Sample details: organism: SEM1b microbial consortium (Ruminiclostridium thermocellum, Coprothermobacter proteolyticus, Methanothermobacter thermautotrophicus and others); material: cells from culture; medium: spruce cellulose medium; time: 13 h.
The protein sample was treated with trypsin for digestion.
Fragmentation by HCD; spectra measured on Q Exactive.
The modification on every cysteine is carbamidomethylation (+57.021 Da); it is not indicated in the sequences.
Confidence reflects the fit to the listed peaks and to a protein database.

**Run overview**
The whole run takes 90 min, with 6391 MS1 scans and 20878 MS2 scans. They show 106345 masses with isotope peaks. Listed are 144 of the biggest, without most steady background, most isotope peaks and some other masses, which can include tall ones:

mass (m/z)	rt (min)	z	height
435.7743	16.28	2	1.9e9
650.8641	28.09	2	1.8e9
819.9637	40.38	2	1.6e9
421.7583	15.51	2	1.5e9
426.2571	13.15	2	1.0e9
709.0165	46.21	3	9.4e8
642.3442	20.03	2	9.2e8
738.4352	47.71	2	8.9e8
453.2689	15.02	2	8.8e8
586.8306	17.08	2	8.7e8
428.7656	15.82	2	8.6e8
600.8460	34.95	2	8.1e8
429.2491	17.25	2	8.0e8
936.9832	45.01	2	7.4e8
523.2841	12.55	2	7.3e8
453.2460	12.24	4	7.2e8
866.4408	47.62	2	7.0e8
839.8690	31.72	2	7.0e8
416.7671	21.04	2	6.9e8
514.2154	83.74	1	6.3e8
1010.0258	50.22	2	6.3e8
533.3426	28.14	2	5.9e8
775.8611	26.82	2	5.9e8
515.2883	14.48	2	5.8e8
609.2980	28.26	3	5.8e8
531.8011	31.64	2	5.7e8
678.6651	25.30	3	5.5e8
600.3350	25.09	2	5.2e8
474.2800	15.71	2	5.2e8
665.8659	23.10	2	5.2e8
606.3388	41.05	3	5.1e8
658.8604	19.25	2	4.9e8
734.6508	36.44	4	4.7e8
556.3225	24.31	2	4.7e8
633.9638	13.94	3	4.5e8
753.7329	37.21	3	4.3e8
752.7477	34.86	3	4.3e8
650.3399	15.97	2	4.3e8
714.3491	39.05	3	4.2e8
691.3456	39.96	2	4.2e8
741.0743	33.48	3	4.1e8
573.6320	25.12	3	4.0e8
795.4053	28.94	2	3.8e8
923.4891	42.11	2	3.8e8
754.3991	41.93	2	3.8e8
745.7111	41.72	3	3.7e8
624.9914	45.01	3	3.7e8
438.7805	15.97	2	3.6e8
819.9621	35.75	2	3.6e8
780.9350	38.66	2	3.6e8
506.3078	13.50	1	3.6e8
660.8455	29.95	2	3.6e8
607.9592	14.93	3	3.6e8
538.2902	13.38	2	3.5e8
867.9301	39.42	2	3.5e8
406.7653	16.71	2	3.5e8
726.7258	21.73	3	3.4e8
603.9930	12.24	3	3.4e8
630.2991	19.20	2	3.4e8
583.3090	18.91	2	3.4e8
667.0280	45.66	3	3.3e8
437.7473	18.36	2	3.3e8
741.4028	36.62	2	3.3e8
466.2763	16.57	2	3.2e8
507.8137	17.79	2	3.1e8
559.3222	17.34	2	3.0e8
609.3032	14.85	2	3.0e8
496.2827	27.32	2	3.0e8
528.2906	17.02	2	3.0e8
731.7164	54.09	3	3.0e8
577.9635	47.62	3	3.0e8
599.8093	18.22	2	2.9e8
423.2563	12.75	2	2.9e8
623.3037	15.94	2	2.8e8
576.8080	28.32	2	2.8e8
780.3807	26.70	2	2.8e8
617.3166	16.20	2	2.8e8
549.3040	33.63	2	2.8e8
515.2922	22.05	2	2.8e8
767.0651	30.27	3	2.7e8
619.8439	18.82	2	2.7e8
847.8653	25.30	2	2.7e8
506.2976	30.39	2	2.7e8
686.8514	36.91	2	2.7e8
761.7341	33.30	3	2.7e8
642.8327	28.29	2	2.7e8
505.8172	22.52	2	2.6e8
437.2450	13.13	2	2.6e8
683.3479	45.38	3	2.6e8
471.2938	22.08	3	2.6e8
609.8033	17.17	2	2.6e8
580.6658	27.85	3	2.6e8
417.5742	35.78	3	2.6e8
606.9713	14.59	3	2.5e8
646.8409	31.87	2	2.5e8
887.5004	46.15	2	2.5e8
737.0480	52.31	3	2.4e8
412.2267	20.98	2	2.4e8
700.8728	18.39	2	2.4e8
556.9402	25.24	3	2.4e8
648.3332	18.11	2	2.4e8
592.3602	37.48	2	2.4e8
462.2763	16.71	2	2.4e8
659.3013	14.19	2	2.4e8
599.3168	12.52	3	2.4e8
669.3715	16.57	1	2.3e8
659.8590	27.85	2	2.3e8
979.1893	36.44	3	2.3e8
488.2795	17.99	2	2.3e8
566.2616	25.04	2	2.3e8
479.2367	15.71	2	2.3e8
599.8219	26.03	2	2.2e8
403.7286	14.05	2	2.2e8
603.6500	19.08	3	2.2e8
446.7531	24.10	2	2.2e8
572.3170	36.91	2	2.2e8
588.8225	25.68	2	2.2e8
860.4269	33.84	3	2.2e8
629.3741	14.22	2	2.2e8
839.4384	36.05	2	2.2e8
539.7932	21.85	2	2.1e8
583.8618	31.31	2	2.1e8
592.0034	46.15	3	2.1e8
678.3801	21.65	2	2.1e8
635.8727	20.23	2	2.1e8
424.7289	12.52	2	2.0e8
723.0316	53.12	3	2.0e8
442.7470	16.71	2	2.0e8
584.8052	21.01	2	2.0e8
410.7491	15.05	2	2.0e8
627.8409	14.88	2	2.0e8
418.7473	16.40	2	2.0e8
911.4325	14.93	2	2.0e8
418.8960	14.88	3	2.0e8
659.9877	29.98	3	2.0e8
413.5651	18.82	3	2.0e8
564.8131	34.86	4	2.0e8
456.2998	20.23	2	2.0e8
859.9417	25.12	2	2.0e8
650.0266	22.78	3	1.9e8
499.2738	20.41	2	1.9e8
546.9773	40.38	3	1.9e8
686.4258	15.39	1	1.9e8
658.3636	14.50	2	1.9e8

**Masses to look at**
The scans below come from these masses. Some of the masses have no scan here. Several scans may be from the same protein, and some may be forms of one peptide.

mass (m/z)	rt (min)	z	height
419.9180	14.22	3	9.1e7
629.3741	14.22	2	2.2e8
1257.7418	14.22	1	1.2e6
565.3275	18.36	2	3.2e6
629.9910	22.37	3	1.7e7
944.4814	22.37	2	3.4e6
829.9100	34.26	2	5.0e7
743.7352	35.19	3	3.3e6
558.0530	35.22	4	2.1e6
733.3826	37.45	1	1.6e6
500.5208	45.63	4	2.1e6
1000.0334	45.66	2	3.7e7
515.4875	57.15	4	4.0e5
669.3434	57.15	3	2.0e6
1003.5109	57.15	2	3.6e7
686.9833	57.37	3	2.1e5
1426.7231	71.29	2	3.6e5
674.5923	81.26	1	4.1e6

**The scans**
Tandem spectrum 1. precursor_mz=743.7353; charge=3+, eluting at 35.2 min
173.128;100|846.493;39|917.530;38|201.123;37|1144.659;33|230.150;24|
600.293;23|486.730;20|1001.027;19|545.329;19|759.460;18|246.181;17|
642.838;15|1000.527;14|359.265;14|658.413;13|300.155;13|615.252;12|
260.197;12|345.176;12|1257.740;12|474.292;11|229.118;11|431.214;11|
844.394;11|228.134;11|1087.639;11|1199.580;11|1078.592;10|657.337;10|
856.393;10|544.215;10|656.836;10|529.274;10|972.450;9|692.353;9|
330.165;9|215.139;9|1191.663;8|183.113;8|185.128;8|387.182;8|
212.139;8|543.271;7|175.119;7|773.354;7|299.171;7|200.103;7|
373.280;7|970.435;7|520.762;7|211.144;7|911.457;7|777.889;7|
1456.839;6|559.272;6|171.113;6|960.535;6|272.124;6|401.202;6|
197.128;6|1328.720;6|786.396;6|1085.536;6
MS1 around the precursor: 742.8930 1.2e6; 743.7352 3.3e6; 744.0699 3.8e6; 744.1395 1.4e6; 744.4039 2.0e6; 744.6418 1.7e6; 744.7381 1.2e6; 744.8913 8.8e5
Peptide: TKDSFGHAQLGGLASTLAN[Deamidated]IVK
Chance of being right: 99%
From: Pyrophosphate--fructose 6-phosphate 1-phosphotransferase (pfp, A3DCA6, Acetivibrio thermocellus)
Explained peaks:
| m/z | ion |
|---|---|
| 171.11 | int(LG) |
| 185.13 | int(LA) |
| 197.13 | int(TL-H2O) |
| 200.10 | int(AQ) |
| 201.12 | int(N[Deamidated]I-CO) |
| 212.14 | b2-H2O+ |
| 215.14 | int(TL) |
| 228.13 | int(LGG) |
| 229.12 | int(N[Deamidated]I) |
| 230.15 | b2+ |
| 246.18 | y2+ |
| 299.17 | int(QLG) |
| 300.16 | int(LAN[Deamidated]) |
| 345.18 | b3+ |
| 359.27 | y3+ |
| 387.18 | b7++ |
| 401.20 | int(TLAN[Deamidated]) |
| 474.29 | y4+ |
| 486.73 | b9++ |
| 543.27 | b10++ |
| 545.33 | y5+ |
| 600.29 | b12++ |
| 656.84 | b13++ |
| 657.34 | b13++ isotope |
| 658.41 | y6+ |
| 692.35 | b14++ |
| 759.46 | y7+ |
| 773.35 | b7+ |
| 786.40 | b16++ |
| 844.39 | b8+ |
| 846.49 | y8+ |
| 917.53 | y9+ |
| 972.45 | b9+ |
| 1000.53 | y20++ |
| 1001.03 | y20++ isotope |
| 1085.54 | b10+ |
| 1087.64 | y11+ |
| 1144.66 | y12+ |
| 1199.58 | b12+ |
| 1257.74 | y13+ |
| 1456.84 | y15+ |

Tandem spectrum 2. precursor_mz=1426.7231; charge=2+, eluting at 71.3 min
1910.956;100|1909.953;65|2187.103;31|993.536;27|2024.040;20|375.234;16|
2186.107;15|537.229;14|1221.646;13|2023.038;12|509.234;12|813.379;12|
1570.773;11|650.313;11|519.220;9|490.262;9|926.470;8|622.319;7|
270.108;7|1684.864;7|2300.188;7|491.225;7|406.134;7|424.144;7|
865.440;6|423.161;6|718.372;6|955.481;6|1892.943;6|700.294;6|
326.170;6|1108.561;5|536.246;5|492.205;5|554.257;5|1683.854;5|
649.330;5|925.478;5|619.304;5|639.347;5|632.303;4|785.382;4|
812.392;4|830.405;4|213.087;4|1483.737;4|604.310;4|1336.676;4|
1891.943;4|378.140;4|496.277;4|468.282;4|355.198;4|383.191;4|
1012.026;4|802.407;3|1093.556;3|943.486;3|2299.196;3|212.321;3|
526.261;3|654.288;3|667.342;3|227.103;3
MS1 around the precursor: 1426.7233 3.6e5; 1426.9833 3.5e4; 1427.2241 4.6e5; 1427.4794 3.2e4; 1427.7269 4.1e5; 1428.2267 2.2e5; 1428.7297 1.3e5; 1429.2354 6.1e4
Peptide: GNGPDLIYLPELSFDIDKFVEDVTR
Chance of being right: 99%
From: Pyrophosphate--fructose 6-phosphate 1-phosphotransferase (pfp, A3DCA6, Acetivibrio thermocellus)
Explained peaks:
| m/z | ion |
|---|---|
| 213.09 | int(PD) |
| 227.10 | int(PE) |
| 270.11 | int(GPD) |
| 326.17 | int(PDL) |
| 375.23 | y3+ |
| 383.19 | int(GPDL) |
| 423.16 | b5-H2O+ |
| 424.14 | b5-NH3+ |
| 490.26 | y4+ |
| 526.26 | a6+ |
| 536.25 | b6-H2O+ |
| 537.23 | b6-NH3+ |
| 554.26 | b6+ |
| 619.30 | y5+ |
| 639.35 | a7+ |
| 649.33 | b7-H2O+ |
| 650.31 | b7-NH3+ |
| 667.34 | b7+ |
| 718.37 | y6+ |
| 802.41 | a8+ |
| 812.39 | b8-H2O+ |
| 813.38 | b8-NH3+ |
| 830.41 | b8+ |
| 865.44 | y7+ |
| 925.48 | b9-H2O+ |
| 926.47 | b9-NH3+ |
| 943.49 | b9+ |
| 955.48 | y16++ |
| 993.54 | y8+ |
| 1012.03 | y17++ |
| 1093.56 | y18++ |
| 1108.56 | y9+ |
| 1221.65 | y10+ |
| 1336.68 | y11+ |
| 1483.74 | y12+ |
| 1570.77 | y13+ |
| 1683.85 | y14+ |
| 1684.86 | y14+ isotope |
| 1891.94 | y16-H2O+ |
| 1892.94 | y16-NH3+ |
| 1909.95 | y16+ |
| 1910.96 | y16+ isotope |
| 2023.04 | y17+ |
| 2024.04 | y17+ isotope |
| 2186.11 | y18+ |
| 2187.10 | y18+ isotope |
| 2299.20 | y19+ |
| 2300.19 | y19+ isotope |

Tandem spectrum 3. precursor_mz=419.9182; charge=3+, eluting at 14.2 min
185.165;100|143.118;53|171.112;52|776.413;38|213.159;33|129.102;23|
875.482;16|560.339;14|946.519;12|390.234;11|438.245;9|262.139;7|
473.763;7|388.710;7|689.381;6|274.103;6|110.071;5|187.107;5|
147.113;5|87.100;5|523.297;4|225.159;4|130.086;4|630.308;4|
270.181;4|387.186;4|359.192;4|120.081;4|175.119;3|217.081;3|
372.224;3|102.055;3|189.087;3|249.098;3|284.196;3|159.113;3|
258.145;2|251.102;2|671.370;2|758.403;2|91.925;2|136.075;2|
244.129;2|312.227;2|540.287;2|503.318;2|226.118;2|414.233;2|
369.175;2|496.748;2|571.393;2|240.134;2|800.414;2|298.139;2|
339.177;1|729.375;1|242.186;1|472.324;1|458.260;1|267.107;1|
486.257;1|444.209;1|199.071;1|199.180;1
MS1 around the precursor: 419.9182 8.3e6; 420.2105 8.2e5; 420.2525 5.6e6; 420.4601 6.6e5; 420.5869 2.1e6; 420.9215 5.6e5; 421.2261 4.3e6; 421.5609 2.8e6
Peptide: VIVAVSEGIKDK
Chance of being right: 99%
From: Pyrophosphate--fructose 6-phosphate 1-phosphotransferase (pfp, A3DCA6, Acetivibrio thermocellus)
Explained peaks:
| m/z | ion |
|---|---|
| 102.06 | Imm-E |
| 129.10 | y1-H2O+ |
| 130.09 | y1-NH3+ |
| 143.12 | int(VA-CO) |
| 147.11 | y1+ |
| 171.11 | int(VA) |
| 185.17 | a2+ |
| 187.11 | y3-NH3++ |
| 189.09 | int(SE-CO) |
| 199.07 | int(SE-H2O) |
| 213.16 | b2+ |
| 217.08 | int(SE) |
| 240.13 | int(AVS-H2O) |
| 242.19 | int(IK) |
| 244.13 | y2-H2O+ |
| 258.15 | int(AVS) |
| 262.14 | y2+ |
| 270.18 | int(VAV) |
| 274.10 | int(SEG) |
| 284.20 | int(IVA) |
| 312.23 | b3+ |
| 372.22 | y3-H2O+ |
| 387.19 | int(AVSE) |
| 388.71 | y7++ |
| 390.23 | y3+ |
| 414.23 | int(GIKD) |
| 438.25 | y8++ |
| 473.76 | y9++ |
| 503.32 | y4+ |
| 523.30 | y10++ |
| 560.34 | y5+ |
| 671.37 | y6-H2O+ |
| 689.38 | y6+ |
| 758.40 | y7-H2O+ |
| 776.41 | y7+ |
| 875.48 | y8+ |
| 946.52 | y9+ |

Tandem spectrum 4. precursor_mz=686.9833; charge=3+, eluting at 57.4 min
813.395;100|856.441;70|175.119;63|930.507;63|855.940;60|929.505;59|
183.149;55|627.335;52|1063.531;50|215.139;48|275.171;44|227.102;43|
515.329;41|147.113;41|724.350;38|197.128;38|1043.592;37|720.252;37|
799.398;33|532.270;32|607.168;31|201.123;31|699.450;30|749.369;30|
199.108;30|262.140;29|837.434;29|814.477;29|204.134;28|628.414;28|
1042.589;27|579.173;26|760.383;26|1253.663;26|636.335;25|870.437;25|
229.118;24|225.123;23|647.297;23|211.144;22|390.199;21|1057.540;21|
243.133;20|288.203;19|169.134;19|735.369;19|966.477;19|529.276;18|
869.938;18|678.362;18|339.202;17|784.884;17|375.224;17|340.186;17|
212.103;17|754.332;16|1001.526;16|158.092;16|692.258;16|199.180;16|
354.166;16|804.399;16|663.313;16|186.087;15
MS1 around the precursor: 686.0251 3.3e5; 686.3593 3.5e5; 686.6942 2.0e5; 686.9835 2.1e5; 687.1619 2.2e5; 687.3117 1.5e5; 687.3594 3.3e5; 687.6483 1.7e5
Peptide: GNGPDLIYLPELSFDIDK with an iron(III) ion in place of three protons (+52.911 Da); the site is not settled
Chance of being right: 90%
From: Pyrophosphate--fructose 6-phosphate 1-phosphotransferase (pfp, A3DCA6, Acetivibrio thermocellus)
Explained peaks:
| m/z | ion |
|---|---|
| 147.11 | y1+ |
| 262.14 | y2+ |
| 354.17 | y6-NH3++ |
| 375.22 | y3+ |
| 532.27 | y9++ |
| 579.17 | a6+ |
| 607.17 | b6+ |
| 692.26 | a7+ |
| 720.25 | b7+ |
| 724.35 | y6+ |
| 837.43 | y7+ |
| 966.48 | y8+ |
| 1063.53 | y9+ |

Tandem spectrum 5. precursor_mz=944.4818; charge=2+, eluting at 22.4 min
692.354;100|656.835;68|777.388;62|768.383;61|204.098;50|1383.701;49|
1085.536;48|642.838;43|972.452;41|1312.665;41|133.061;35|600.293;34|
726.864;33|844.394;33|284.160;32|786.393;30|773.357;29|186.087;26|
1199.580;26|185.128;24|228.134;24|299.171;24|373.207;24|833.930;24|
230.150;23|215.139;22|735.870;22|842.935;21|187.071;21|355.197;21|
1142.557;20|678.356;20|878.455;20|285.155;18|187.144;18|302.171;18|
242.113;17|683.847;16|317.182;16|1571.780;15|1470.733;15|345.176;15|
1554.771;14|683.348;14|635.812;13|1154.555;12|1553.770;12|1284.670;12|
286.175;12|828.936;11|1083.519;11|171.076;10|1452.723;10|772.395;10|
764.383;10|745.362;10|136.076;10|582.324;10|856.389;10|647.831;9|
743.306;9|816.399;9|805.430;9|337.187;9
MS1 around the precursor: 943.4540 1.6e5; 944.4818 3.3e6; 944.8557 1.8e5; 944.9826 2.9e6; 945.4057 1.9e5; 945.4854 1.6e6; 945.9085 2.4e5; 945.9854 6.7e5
Against scan 1, the neutral mass is about 341.24 Da lighter. Recurring here: scan 1's b8+, b9+, b10+, b12+, b12++, b13++, b14++ and b16++. Shifted by that mass: that scan's y4+ to 133.06 (y1+ here), y5+ to 204.10 (y2+ here), y6+ to 317.18 (y3+ here).
Peptide: TKDSFGHAQLGGLASTLAN
Chance of being right: 99%
From: Pyrophosphate--fructose 6-phosphate 1-phosphotransferase (pfp, A3DCA6, Acetivibrio thermocellus)
Explained peaks:
| m/z | ion |
|---|---|
| 133.06 | y1+ |
| 185.13 | int(LA) |
| 186.09 | y2-H2O+ |
| 187.07 | y2-NH3+ |
| 187.14 | int(TL-CO) |
| 204.10 | y2+ |
| 215.14 | int(TL) |
| 228.13 | int(LGG) |
| 230.15 | b2+ |
| 284.16 | int(STL-H2O) |
| 286.18 | int(TLA) |
| 299.17 | y3-H2O+ |
| 302.17 | int(STL) |
| 317.18 | y3+ |
| 345.18 | b3+ |
| 373.21 | int(LAST) |
| 600.29 | b12++ |
| 647.83 | b13-H2O++ |
| 656.84 | b13++ |
| 683.35 | b14-H2O++ |
| 683.85 | b14-NH3++ |
| 692.35 | b14++ |
| 726.86 | b15-H2O++ |
| 735.87 | b15++ |
| 745.36 | a7+ |
| 772.40 | y16++ |
| 773.36 | b7+ |
| 777.39 | b16-H2O++ |
| 786.39 | b16++ |
| 816.40 | a8+ |
| 833.93 | b17-H2O++ |
| 842.94 | b17++ |
| 844.39 | b8+ |
| 878.46 | b18++ |
| 972.45 | b9+ |
| 1085.54 | b10+ |
| 1142.56 | b11+ |
| 1199.58 | b12+ |
| 1284.67 | a13+ |
| 1312.67 | b13+ |
| 1383.70 | b14+ |
| 1452.72 | b15-H2O+ |
| 1470.73 | b15+ |
| 1553.77 | b16-H2O+ |
| 1554.77 | b16-H2O+ isotope |
| 1571.78 | b16+ |

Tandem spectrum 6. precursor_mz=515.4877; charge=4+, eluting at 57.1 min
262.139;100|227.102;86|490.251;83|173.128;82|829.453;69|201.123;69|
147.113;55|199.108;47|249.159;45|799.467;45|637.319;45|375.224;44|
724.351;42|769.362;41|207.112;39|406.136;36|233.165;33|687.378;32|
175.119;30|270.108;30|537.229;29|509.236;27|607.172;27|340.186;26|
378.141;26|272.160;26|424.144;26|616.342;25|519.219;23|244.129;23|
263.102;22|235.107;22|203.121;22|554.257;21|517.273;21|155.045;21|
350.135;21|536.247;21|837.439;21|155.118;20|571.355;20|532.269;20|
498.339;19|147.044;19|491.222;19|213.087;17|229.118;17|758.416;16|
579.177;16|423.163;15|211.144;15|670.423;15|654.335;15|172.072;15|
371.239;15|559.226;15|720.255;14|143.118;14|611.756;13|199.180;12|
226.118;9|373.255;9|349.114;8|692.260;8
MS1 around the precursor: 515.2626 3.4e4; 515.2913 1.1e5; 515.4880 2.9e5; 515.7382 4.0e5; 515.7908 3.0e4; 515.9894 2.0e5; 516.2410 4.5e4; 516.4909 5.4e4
Same neutral mass as scan 4, in a different charge state and at about the same time. The peaks in common include scan 4's b6+, b7+, y1+, y2+, y3+, y6+, y7+ and y9++.
Peptide: GNGPDLIYLPELSFDIDK with an iron(III) ion in place of three protons (+52.911 Da); the site is not settled
Chance of being right: 90%
From: Pyrophosphate--fructose 6-phosphate 1-phosphotransferase (pfp, A3DCA6, Acetivibrio thermocellus)
Explained peaks:
| m/z | ion |
|---|---|
| 147.11 | y1+ |
| 155.05 | b2-NH3+ |
| 172.07 | b2+ |
| 244.13 | y2-H2O+ |
| 262.14 | y2+ |
| 340.19 | int(LPE) |
| 350.14 | int(SFD) |
| 375.22 | y3+ |
| 490.25 | y4+ |
| 532.27 | y9++ |
| 579.18 | a6+ |
| 607.17 | b6+ |
| 637.32 | y5+ |
| 692.26 | a7+ |
| 720.26 | b7+ |
| 724.35 | y6+ |
| 837.44 | y7+ |

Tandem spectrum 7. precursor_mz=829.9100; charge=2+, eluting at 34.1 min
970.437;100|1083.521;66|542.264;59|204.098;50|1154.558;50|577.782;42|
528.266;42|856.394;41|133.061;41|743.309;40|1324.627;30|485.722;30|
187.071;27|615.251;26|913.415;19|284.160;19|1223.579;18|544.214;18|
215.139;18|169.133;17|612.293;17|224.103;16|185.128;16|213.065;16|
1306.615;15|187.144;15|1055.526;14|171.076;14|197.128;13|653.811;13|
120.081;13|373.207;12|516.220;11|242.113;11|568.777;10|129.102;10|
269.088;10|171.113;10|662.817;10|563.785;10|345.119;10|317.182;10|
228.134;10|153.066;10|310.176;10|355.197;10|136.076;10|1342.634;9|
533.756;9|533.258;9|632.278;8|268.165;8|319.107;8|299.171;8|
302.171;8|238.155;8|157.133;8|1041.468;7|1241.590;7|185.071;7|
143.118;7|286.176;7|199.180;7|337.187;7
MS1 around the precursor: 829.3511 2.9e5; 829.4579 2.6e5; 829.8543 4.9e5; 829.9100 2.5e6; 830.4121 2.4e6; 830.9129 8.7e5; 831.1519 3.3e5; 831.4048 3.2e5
Compared with scan 5, this peptide measures about 229.14 Da lighter. Recurring here: scan 5's y1+, y2+ and y3+. Moved by the same mass: that scan's b7+ to 544.21 (b5+ here), b8+ to 615.25 (b6+ here), b9+ to 743.31 (b7+ here), b10+ to 856.39 (b8+ here), b11+ to 913.42 (b9+ here).
Peptide: DSFGHAQLGGLASTLAN
Chance of being right: 99%
From: Pyrophosphate--fructose 6-phosphate 1-phosphotransferase (pfp, A3DCA6, Acetivibrio thermocellus)
Explained peaks:
| m/z | ion |
|---|---|
| 120.08 | Imm-F |
| 133.06 | y1+ |
| 143.12 | int(LG-CO) |
| 157.13 | int(LA-CO) |
| 171.11 | int(LG) |
| 185.13 | int(LA) |
| 187.07 | y2-NH3+ |
| 187.14 | int(TL-CO) |
| 197.13 | int(TL-H2O) |
| 204.10 | y2+ |
| 215.14 | int(TL) |
| 228.13 | int(LGG) |
| 268.17 | int(TLA-H2O) |
| 284.16 | int(STL-H2O) |
| 286.18 | int(TLA) |
| 299.17 | y3-H2O+ |
| 302.17 | int(STL) |
| 317.18 | y3+ |
| 373.21 | int(LAST) |
| 485.72 | b10++ |
| 516.22 | a5+ |
| 533.26 | b11-H2O++ |
| 533.76 | b11-NH3++ |
| 542.26 | b11++ |
| 544.21 | b5+ |
| 568.78 | b12-H2O++ |
| 577.78 | b12++ |
| 612.29 | b13-H2O++ |
| 615.25 | b6+ |
| 662.82 | b14-H2O++ |
| 743.31 | b7+ |
| 856.39 | b8+ |
| 913.42 | b9+ |
| 970.44 | b10+ |
| 1055.53 | a11+ |
| 1083.52 | b11+ |
| 1154.56 | b12+ |
| 1223.58 | b13-H2O+ |
| 1241.59 | b13+ |
| 1324.63 | b14-H2O+ |
| 1342.63 | b14+ |

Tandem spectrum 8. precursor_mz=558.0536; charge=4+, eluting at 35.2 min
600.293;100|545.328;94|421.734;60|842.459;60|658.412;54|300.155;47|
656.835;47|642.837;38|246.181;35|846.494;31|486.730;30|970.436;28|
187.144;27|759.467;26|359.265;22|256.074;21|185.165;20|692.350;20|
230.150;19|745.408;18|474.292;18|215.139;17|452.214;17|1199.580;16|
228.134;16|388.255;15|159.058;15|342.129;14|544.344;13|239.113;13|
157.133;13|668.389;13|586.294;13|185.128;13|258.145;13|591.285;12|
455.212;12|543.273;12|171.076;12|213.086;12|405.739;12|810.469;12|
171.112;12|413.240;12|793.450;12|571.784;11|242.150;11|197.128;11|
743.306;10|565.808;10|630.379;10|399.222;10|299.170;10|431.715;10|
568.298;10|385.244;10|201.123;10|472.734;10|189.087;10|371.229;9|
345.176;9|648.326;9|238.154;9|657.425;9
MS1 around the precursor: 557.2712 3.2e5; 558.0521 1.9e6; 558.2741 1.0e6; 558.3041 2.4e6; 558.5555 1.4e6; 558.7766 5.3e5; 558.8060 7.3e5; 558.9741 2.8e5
The same neutral mass as scan 1, in a different charge state and at about the same time. Shared peaks include scan 1's b14++, y2+, y3+, y4+, y5+, y6+, y7+ and y8+.
Peptide: TKDSFGHAQLGGLASTLAN[Deamidated]IVK
Chance of being right: 99%
From: Pyrophosphate--fructose 6-phosphate 1-phosphotransferase (pfp, A3DCA6, Acetivibrio thermocellus)
Explained peaks:
| m/z | ion |
|---|---|
| 157.13 | int(LA-CO) |
| 171.08 | int(ST-H2O) |
| 171.11 | int(LG) |
| 185.13 | int(LA) |
| 187.14 | int(TL-CO) |
| 189.09 | int(ST) |
| 197.13 | int(TL-H2O) |
| 215.14 | int(TL) |
| 228.13 | int(LGG) |
| 230.15 | b2+ |
| 242.15 | int(QL) |
| 246.18 | y2+ |
| 299.17 | int(QLG) |
| 300.16 | int(LAN[Deamidated]) |
| 345.18 | b3+ |
| 359.27 | y3+ |
| 371.23 | y7-H2O++ |
| 399.22 | int(AN[Deamidated]IV) |
| 413.24 | int(LAN[Deamidated]I) |
| 474.29 | y4+ |
| 486.73 | b9++ |
| 543.27 | b10++ |
| 545.33 | y5+ |
| 571.78 | b11++ |
| 591.29 | b12-H2O++ |
| 600.29 | b12++ |
| 648.33 | b13-NH3++ |
| 656.84 | b13++ |
| 658.41 | y6+ |
| 692.35 | b14++ |
| 759.47 | y7+ |
| 846.49 | y8+ |
| 1199.58 | b12+ |

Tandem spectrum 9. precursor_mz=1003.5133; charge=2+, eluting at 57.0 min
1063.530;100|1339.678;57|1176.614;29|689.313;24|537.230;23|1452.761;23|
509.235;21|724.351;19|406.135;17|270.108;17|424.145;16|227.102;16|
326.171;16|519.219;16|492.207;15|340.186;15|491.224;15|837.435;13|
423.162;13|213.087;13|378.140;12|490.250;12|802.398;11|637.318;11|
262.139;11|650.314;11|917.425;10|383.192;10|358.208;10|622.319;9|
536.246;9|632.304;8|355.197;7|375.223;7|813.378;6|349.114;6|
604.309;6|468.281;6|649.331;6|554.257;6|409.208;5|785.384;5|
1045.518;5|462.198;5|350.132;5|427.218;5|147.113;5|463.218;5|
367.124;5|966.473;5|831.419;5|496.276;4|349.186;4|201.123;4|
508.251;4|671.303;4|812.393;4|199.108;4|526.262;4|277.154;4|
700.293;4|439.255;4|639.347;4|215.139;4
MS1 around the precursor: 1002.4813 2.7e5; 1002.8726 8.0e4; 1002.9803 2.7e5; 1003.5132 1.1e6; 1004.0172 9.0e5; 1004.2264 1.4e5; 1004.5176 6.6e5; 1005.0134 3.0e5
Against scan 6, this peptide measures about 52.91 Da lighter. Recurring here: scan 6's y1+, y2+, y3+, y4+, y5+, y6+ and y7+. Shifted by that mass: scan 6's b6+ to 554.26.
Peptide: GNGPDLIYLPELSFDIDK
Chance of being right: 99%
From: Pyrophosphate--fructose 6-phosphate 1-phosphotransferase (pfp, A3DCA6, Acetivibrio thermocellus)
Explained peaks:
| m/z | ion |
|---|---|
| 147.11 | y1+ |
| 199.11 | int(PE-CO) |
| 201.12 | int(LS) |
| 213.09 | int(PD) |
| 227.10 | int(PE) |
| 262.14 | y2+ |
| 270.11 | int(GPD) |
| 277.15 | int(IY) |
| 326.17 | int(PDL) |
| 340.19 | int(LPE) |
| 350.13 | int(SFD) |
| 375.22 | y3+ |
| 383.19 | int(GPDL) |
| 423.16 | b5-H2O+ |
| 424.15 | b5-NH3+ |
| 427.22 | int(PELS) |
| 439.26 | int(PDLI) |
| 463.22 | int(LSFD) |
| 490.25 | y4+ |
| 526.26 | a6+ |
| 536.25 | b6-H2O+ |
| 537.23 | b6-NH3+ |
| 554.26 | b6+ |
| 637.32 | y5+ |
| 649.33 | b7-H2O+ |
| 650.31 | b7-NH3+ |
| 689.31 | int(PELSFD) |
| 724.35 | y6+ |
| 812.39 | b8-H2O+ |
| 813.38 | b8-NH3+ |
| 837.44 | y7+ |
| 966.47 | y8+ |
| 1045.52 | y9-H2O+ |
| 1063.53 | y9+ |
| 1176.61 | y10+ |
| 1339.68 | y11+ |
| 1452.76 | y12+ |

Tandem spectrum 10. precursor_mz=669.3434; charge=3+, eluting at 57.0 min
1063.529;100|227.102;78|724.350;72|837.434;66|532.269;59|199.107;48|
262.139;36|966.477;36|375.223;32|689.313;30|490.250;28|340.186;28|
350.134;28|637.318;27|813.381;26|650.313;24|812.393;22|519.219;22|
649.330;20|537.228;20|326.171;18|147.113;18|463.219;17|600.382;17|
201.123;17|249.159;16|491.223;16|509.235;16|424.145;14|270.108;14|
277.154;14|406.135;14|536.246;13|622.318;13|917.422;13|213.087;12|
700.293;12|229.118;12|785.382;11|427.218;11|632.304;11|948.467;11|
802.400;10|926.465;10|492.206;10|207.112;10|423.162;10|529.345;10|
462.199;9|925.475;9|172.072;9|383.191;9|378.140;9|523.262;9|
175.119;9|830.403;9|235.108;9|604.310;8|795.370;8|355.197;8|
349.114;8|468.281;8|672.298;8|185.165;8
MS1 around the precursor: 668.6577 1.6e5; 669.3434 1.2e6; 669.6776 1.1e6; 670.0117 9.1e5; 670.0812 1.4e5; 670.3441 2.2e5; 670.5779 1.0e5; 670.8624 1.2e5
Same neutral mass as scan 9, at another charge and at about the same time. Recurring here: that scan's y2+, y3+, y4+, y5+, y6+, y7+, y8+ and y9+.
Peptide: GNGPDLIYLPELSFDIDK
Chance of being right: 99%
From: Pyrophosphate--fructose 6-phosphate 1-phosphotransferase (pfp, A3DCA6, Acetivibrio thermocellus)
Explained peaks:
| m/z | ion |
|---|---|
| 147.11 | y1+ |
| 172.07 | b2+ |
| 199.11 | int(PE-CO) |
| 201.12 | int(LS) |
| 207.11 | int(SF-CO) |
| 213.09 | int(PD) |
| 227.10 | int(PE) |
| 229.12 | int(DL) |
| 235.11 | int(SF) |
| 249.16 | int(IY-CO) |
| 262.14 | y2+ |
| 270.11 | int(GPD) |
| 277.15 | int(IY) |
| 326.17 | int(PDL) |
| 340.19 | int(LPE) |
| 350.13 | int(SFD) |
| 375.22 | y3+ |
| 383.19 | int(GPDL) |
| 423.16 | b5-H2O+ |
| 424.15 | b5-NH3+ |
| 427.22 | int(PELS) |
| 463.22 | int(LSFD) |
| 490.25 | y4+ |
| 523.26 | y9-H2O++ |
| 532.27 | y9++ |
| 536.25 | b6-H2O+ |
| 537.23 | b6-NH3+ |
| 637.32 | y5+ |
| 649.33 | b7-H2O+ |
| 650.31 | b7-NH3+ |
| 689.31 | int(PELSFD) |
| 724.35 | y6+ |
| 812.39 | b8-H2O+ |
| 813.38 | b8-NH3+ |
| 830.40 | b8+ |
| 837.43 | y7+ |
| 925.48 | b9-H2O+ |
| 926.47 | b9-NH3+ |
| 948.47 | y8-H2O+ |
| 966.48 | y8+ |
| 1063.53 | y9+ |

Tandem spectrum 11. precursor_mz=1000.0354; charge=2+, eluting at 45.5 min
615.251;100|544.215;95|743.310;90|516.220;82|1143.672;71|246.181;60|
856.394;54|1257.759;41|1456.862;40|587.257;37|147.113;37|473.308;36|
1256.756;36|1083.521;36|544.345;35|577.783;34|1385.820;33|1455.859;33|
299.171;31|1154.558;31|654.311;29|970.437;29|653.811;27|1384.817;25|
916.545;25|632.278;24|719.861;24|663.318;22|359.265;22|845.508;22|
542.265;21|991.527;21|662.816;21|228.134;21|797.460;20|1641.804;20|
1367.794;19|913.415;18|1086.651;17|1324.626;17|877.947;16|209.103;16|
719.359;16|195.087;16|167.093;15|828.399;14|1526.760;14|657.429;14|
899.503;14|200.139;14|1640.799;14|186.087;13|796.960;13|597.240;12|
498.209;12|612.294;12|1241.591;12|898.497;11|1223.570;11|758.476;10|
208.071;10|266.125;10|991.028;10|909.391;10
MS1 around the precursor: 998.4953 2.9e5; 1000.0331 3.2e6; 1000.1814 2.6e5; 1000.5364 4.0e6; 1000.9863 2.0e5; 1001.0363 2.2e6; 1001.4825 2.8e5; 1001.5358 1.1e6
Against scan 7, the neutral mass is about 340.25 Da heavier. Shared peaks include scan 7's b8+, b9+, b10+, b11+, b11++, b12+, b12++ and b13+. Moved by the same mass: scan 7's y1+ to 473.31 (y4+ here), y2+ to 544.35 (y5+ here), y3+ to 657.43 (y6+ here).
Peptide: DSFGHAQLGGLASTLANIVK
Chance of being right: 99%
From: Pyrophosphate--fructose 6-phosphate 1-phosphotransferase (pfp, A3DCA6, Acetivibrio thermocellus)
Explained peaks:
| m/z | ion |
|---|---|
| 147.11 | y1+ |
| 167.09 | int(GH-CO) |
| 186.09 | int(AN) |
| 195.09 | int(GH) |
| 200.14 | int(NI-CO) |
| 209.10 | int(HA) |
| 228.13 | int(NI) |
| 246.18 | y2+ |
| 266.13 | int(GHA) |
| 299.17 | int(QLG) |
| 359.27 | y3+ |
| 473.31 | y4+ |
| 516.22 | a5+ |
| 542.27 | b11++ |
| 544.22 | b5+ |
| 544.35 | y5+ |
| 577.78 | b12++ |
| 587.26 | a6+ |
| 597.24 | b6-H2O+ |
| 612.29 | b13-H2O++ |
| 615.25 | b6+ |
| 657.43 | y6+ |
| 662.82 | b14-H2O++ |
| 663.32 | b14-H2O++ isotope |
| 719.36 | b15-H2O++ |
| 719.86 | b15-H2O++ isotope |
| 743.31 | b7+ |
| 758.48 | y7+ |
| 796.96 | y16++ |
| 797.46 | y16++ isotope |
| 828.40 | a8+ |
| 845.51 | y8+ |
| 856.39 | b8+ |
| 913.42 | b9+ |
| 916.55 | y9+ |
| 970.44 | b10+ |
| 991.03 | precursor-H2O++ |
| 991.53 | precursor-NH3++ |
| 1083.52 | b11+ |
| 1086.65 | y11+ |
| 1143.67 | y12+ |
| 1154.56 | b12+ |
| 1223.57 | b13-H2O+ |
| 1241.59 | b13+ |
| 1256.76 | y13+ |
| 1257.76 | y13+ isotope |
| 1324.63 | b14-H2O+ |
| 1367.79 | y14-NH3+ |
| 1384.82 | y14+ |
| 1385.82 | y14+ isotope |
| 1455.86 | y15+ |
| 1456.86 | y15+ isotope |
| 1526.76 | b16+ |
| 1640.80 | b17+ |
| 1641.80 | b17+ isotope |

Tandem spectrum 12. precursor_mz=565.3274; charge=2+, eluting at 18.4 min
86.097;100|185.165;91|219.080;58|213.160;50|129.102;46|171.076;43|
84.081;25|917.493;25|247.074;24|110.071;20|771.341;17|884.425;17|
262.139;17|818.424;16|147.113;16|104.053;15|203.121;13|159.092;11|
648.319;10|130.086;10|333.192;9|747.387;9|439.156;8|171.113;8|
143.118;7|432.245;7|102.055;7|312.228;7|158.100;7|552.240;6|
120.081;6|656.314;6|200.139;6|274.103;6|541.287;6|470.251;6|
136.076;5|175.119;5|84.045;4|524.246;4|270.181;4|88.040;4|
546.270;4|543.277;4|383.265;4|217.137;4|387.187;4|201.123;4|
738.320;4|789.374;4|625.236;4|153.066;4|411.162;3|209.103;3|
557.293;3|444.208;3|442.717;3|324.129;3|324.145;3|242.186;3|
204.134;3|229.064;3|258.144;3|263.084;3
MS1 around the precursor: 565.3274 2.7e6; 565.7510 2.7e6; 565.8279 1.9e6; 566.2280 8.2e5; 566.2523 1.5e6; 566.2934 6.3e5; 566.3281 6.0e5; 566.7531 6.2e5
Compared with scan 3, the neutral mass is about 128.09 Da lighter. Shared peaks include scan 3's b2+ and b3+. Shifted by that mass: scan 3's y3+ to 262.14 (y2+ here), y5+ to 432.25 (y4+ here), y7+ to 648.32 (y6+ here), y8+ to 747.39 (y7+ here), y9+ to 818.42 (y8+ here).
Peptide: VIVAVSEGIKD
Chance of being right: 99%
From: Pyrophosphate--fructose 6-phosphate 1-phosphotransferase (pfp, A3DCA6, Acetivibrio thermocellus)
Explained peaks:
| m/z | ion |
|---|---|
| 84.05 | Imm-E-H2O |
| 84.08 | Imm-K-NH3 |
| 86.10 | Imm-L/I |
| 88.04 | Imm-D |
| 102.06 | Imm-E |
| 143.12 | int(VA-CO) |
| 171.11 | int(VA) |
| 185.17 | a2+ |
| 213.16 | b2+ |
| 242.19 | int(IK) |
| 258.14 | int(AVS) |
| 262.14 | y2+ |
| 270.18 | int(VAV) |
| 274.10 | int(SEG) |
| 312.23 | b3+ |
| 383.27 | b4+ |
| 387.19 | int(AVSE) |
| 432.25 | y4+ |
| 543.28 | y5-H2O+ |
| 648.32 | y6+ |
| 747.39 | y7+ |
| 818.42 | y8+ |
| 917.49 | y9+ |

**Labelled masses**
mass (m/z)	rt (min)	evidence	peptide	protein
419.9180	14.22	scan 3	VIVAVSEGIKDK	pfp
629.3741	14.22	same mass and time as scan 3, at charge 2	VIVAVSEGIKDK	pfp
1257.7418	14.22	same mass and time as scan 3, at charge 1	VIVAVSEGIKDK	pfp
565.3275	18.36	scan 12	VIVAVSEGIKD	pfp
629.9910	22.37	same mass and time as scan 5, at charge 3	TKDSFGHAQLGGLASTLAN	pfp
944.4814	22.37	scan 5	TKDSFGHAQLGGLASTLAN	pfp
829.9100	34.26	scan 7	DSFGHAQLGGLASTLAN	pfp
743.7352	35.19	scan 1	TKDSFGHAQLGGLASTLAN[Deamidated]IVK	pfp
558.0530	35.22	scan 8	TKDSFGHAQLGGLASTLAN[Deamidated]IVK	pfp
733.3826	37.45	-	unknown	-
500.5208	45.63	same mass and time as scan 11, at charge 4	DSFGHAQLGGLASTLANIVK	pfp
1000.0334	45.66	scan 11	DSFGHAQLGGLASTLANIVK	pfp
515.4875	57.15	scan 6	GNGPDLIYLPELSFDIDK, carrying an iron(III) ion in place of three protons (+52.911 Da) at an undetermined site	pfp
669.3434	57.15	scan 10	GNGPDLIYLPELSFDIDK	pfp
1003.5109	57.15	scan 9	GNGPDLIYLPELSFDIDK	pfp
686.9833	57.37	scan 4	GNGPDLIYLPELSFDIDK and an iron(III) ion in place of three protons (+52.911 Da), position not fixed by the fragments	pfp
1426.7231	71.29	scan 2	GNGPDLIYLPELSFDIDKFVEDVTR	pfp
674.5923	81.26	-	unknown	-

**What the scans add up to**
- Scans 1, 2, 3, 4, 5, 6, 7, 8, 9, 10, 11 and 12: 8 peptides of Pyrophosphate--fructose 6-phosphate 1-phosphotransferase (pfp, A3DCA6, Acetivibrio thermocellus). These scans cover residues 207-231, 239-250 and 265-286 of its 415 residues.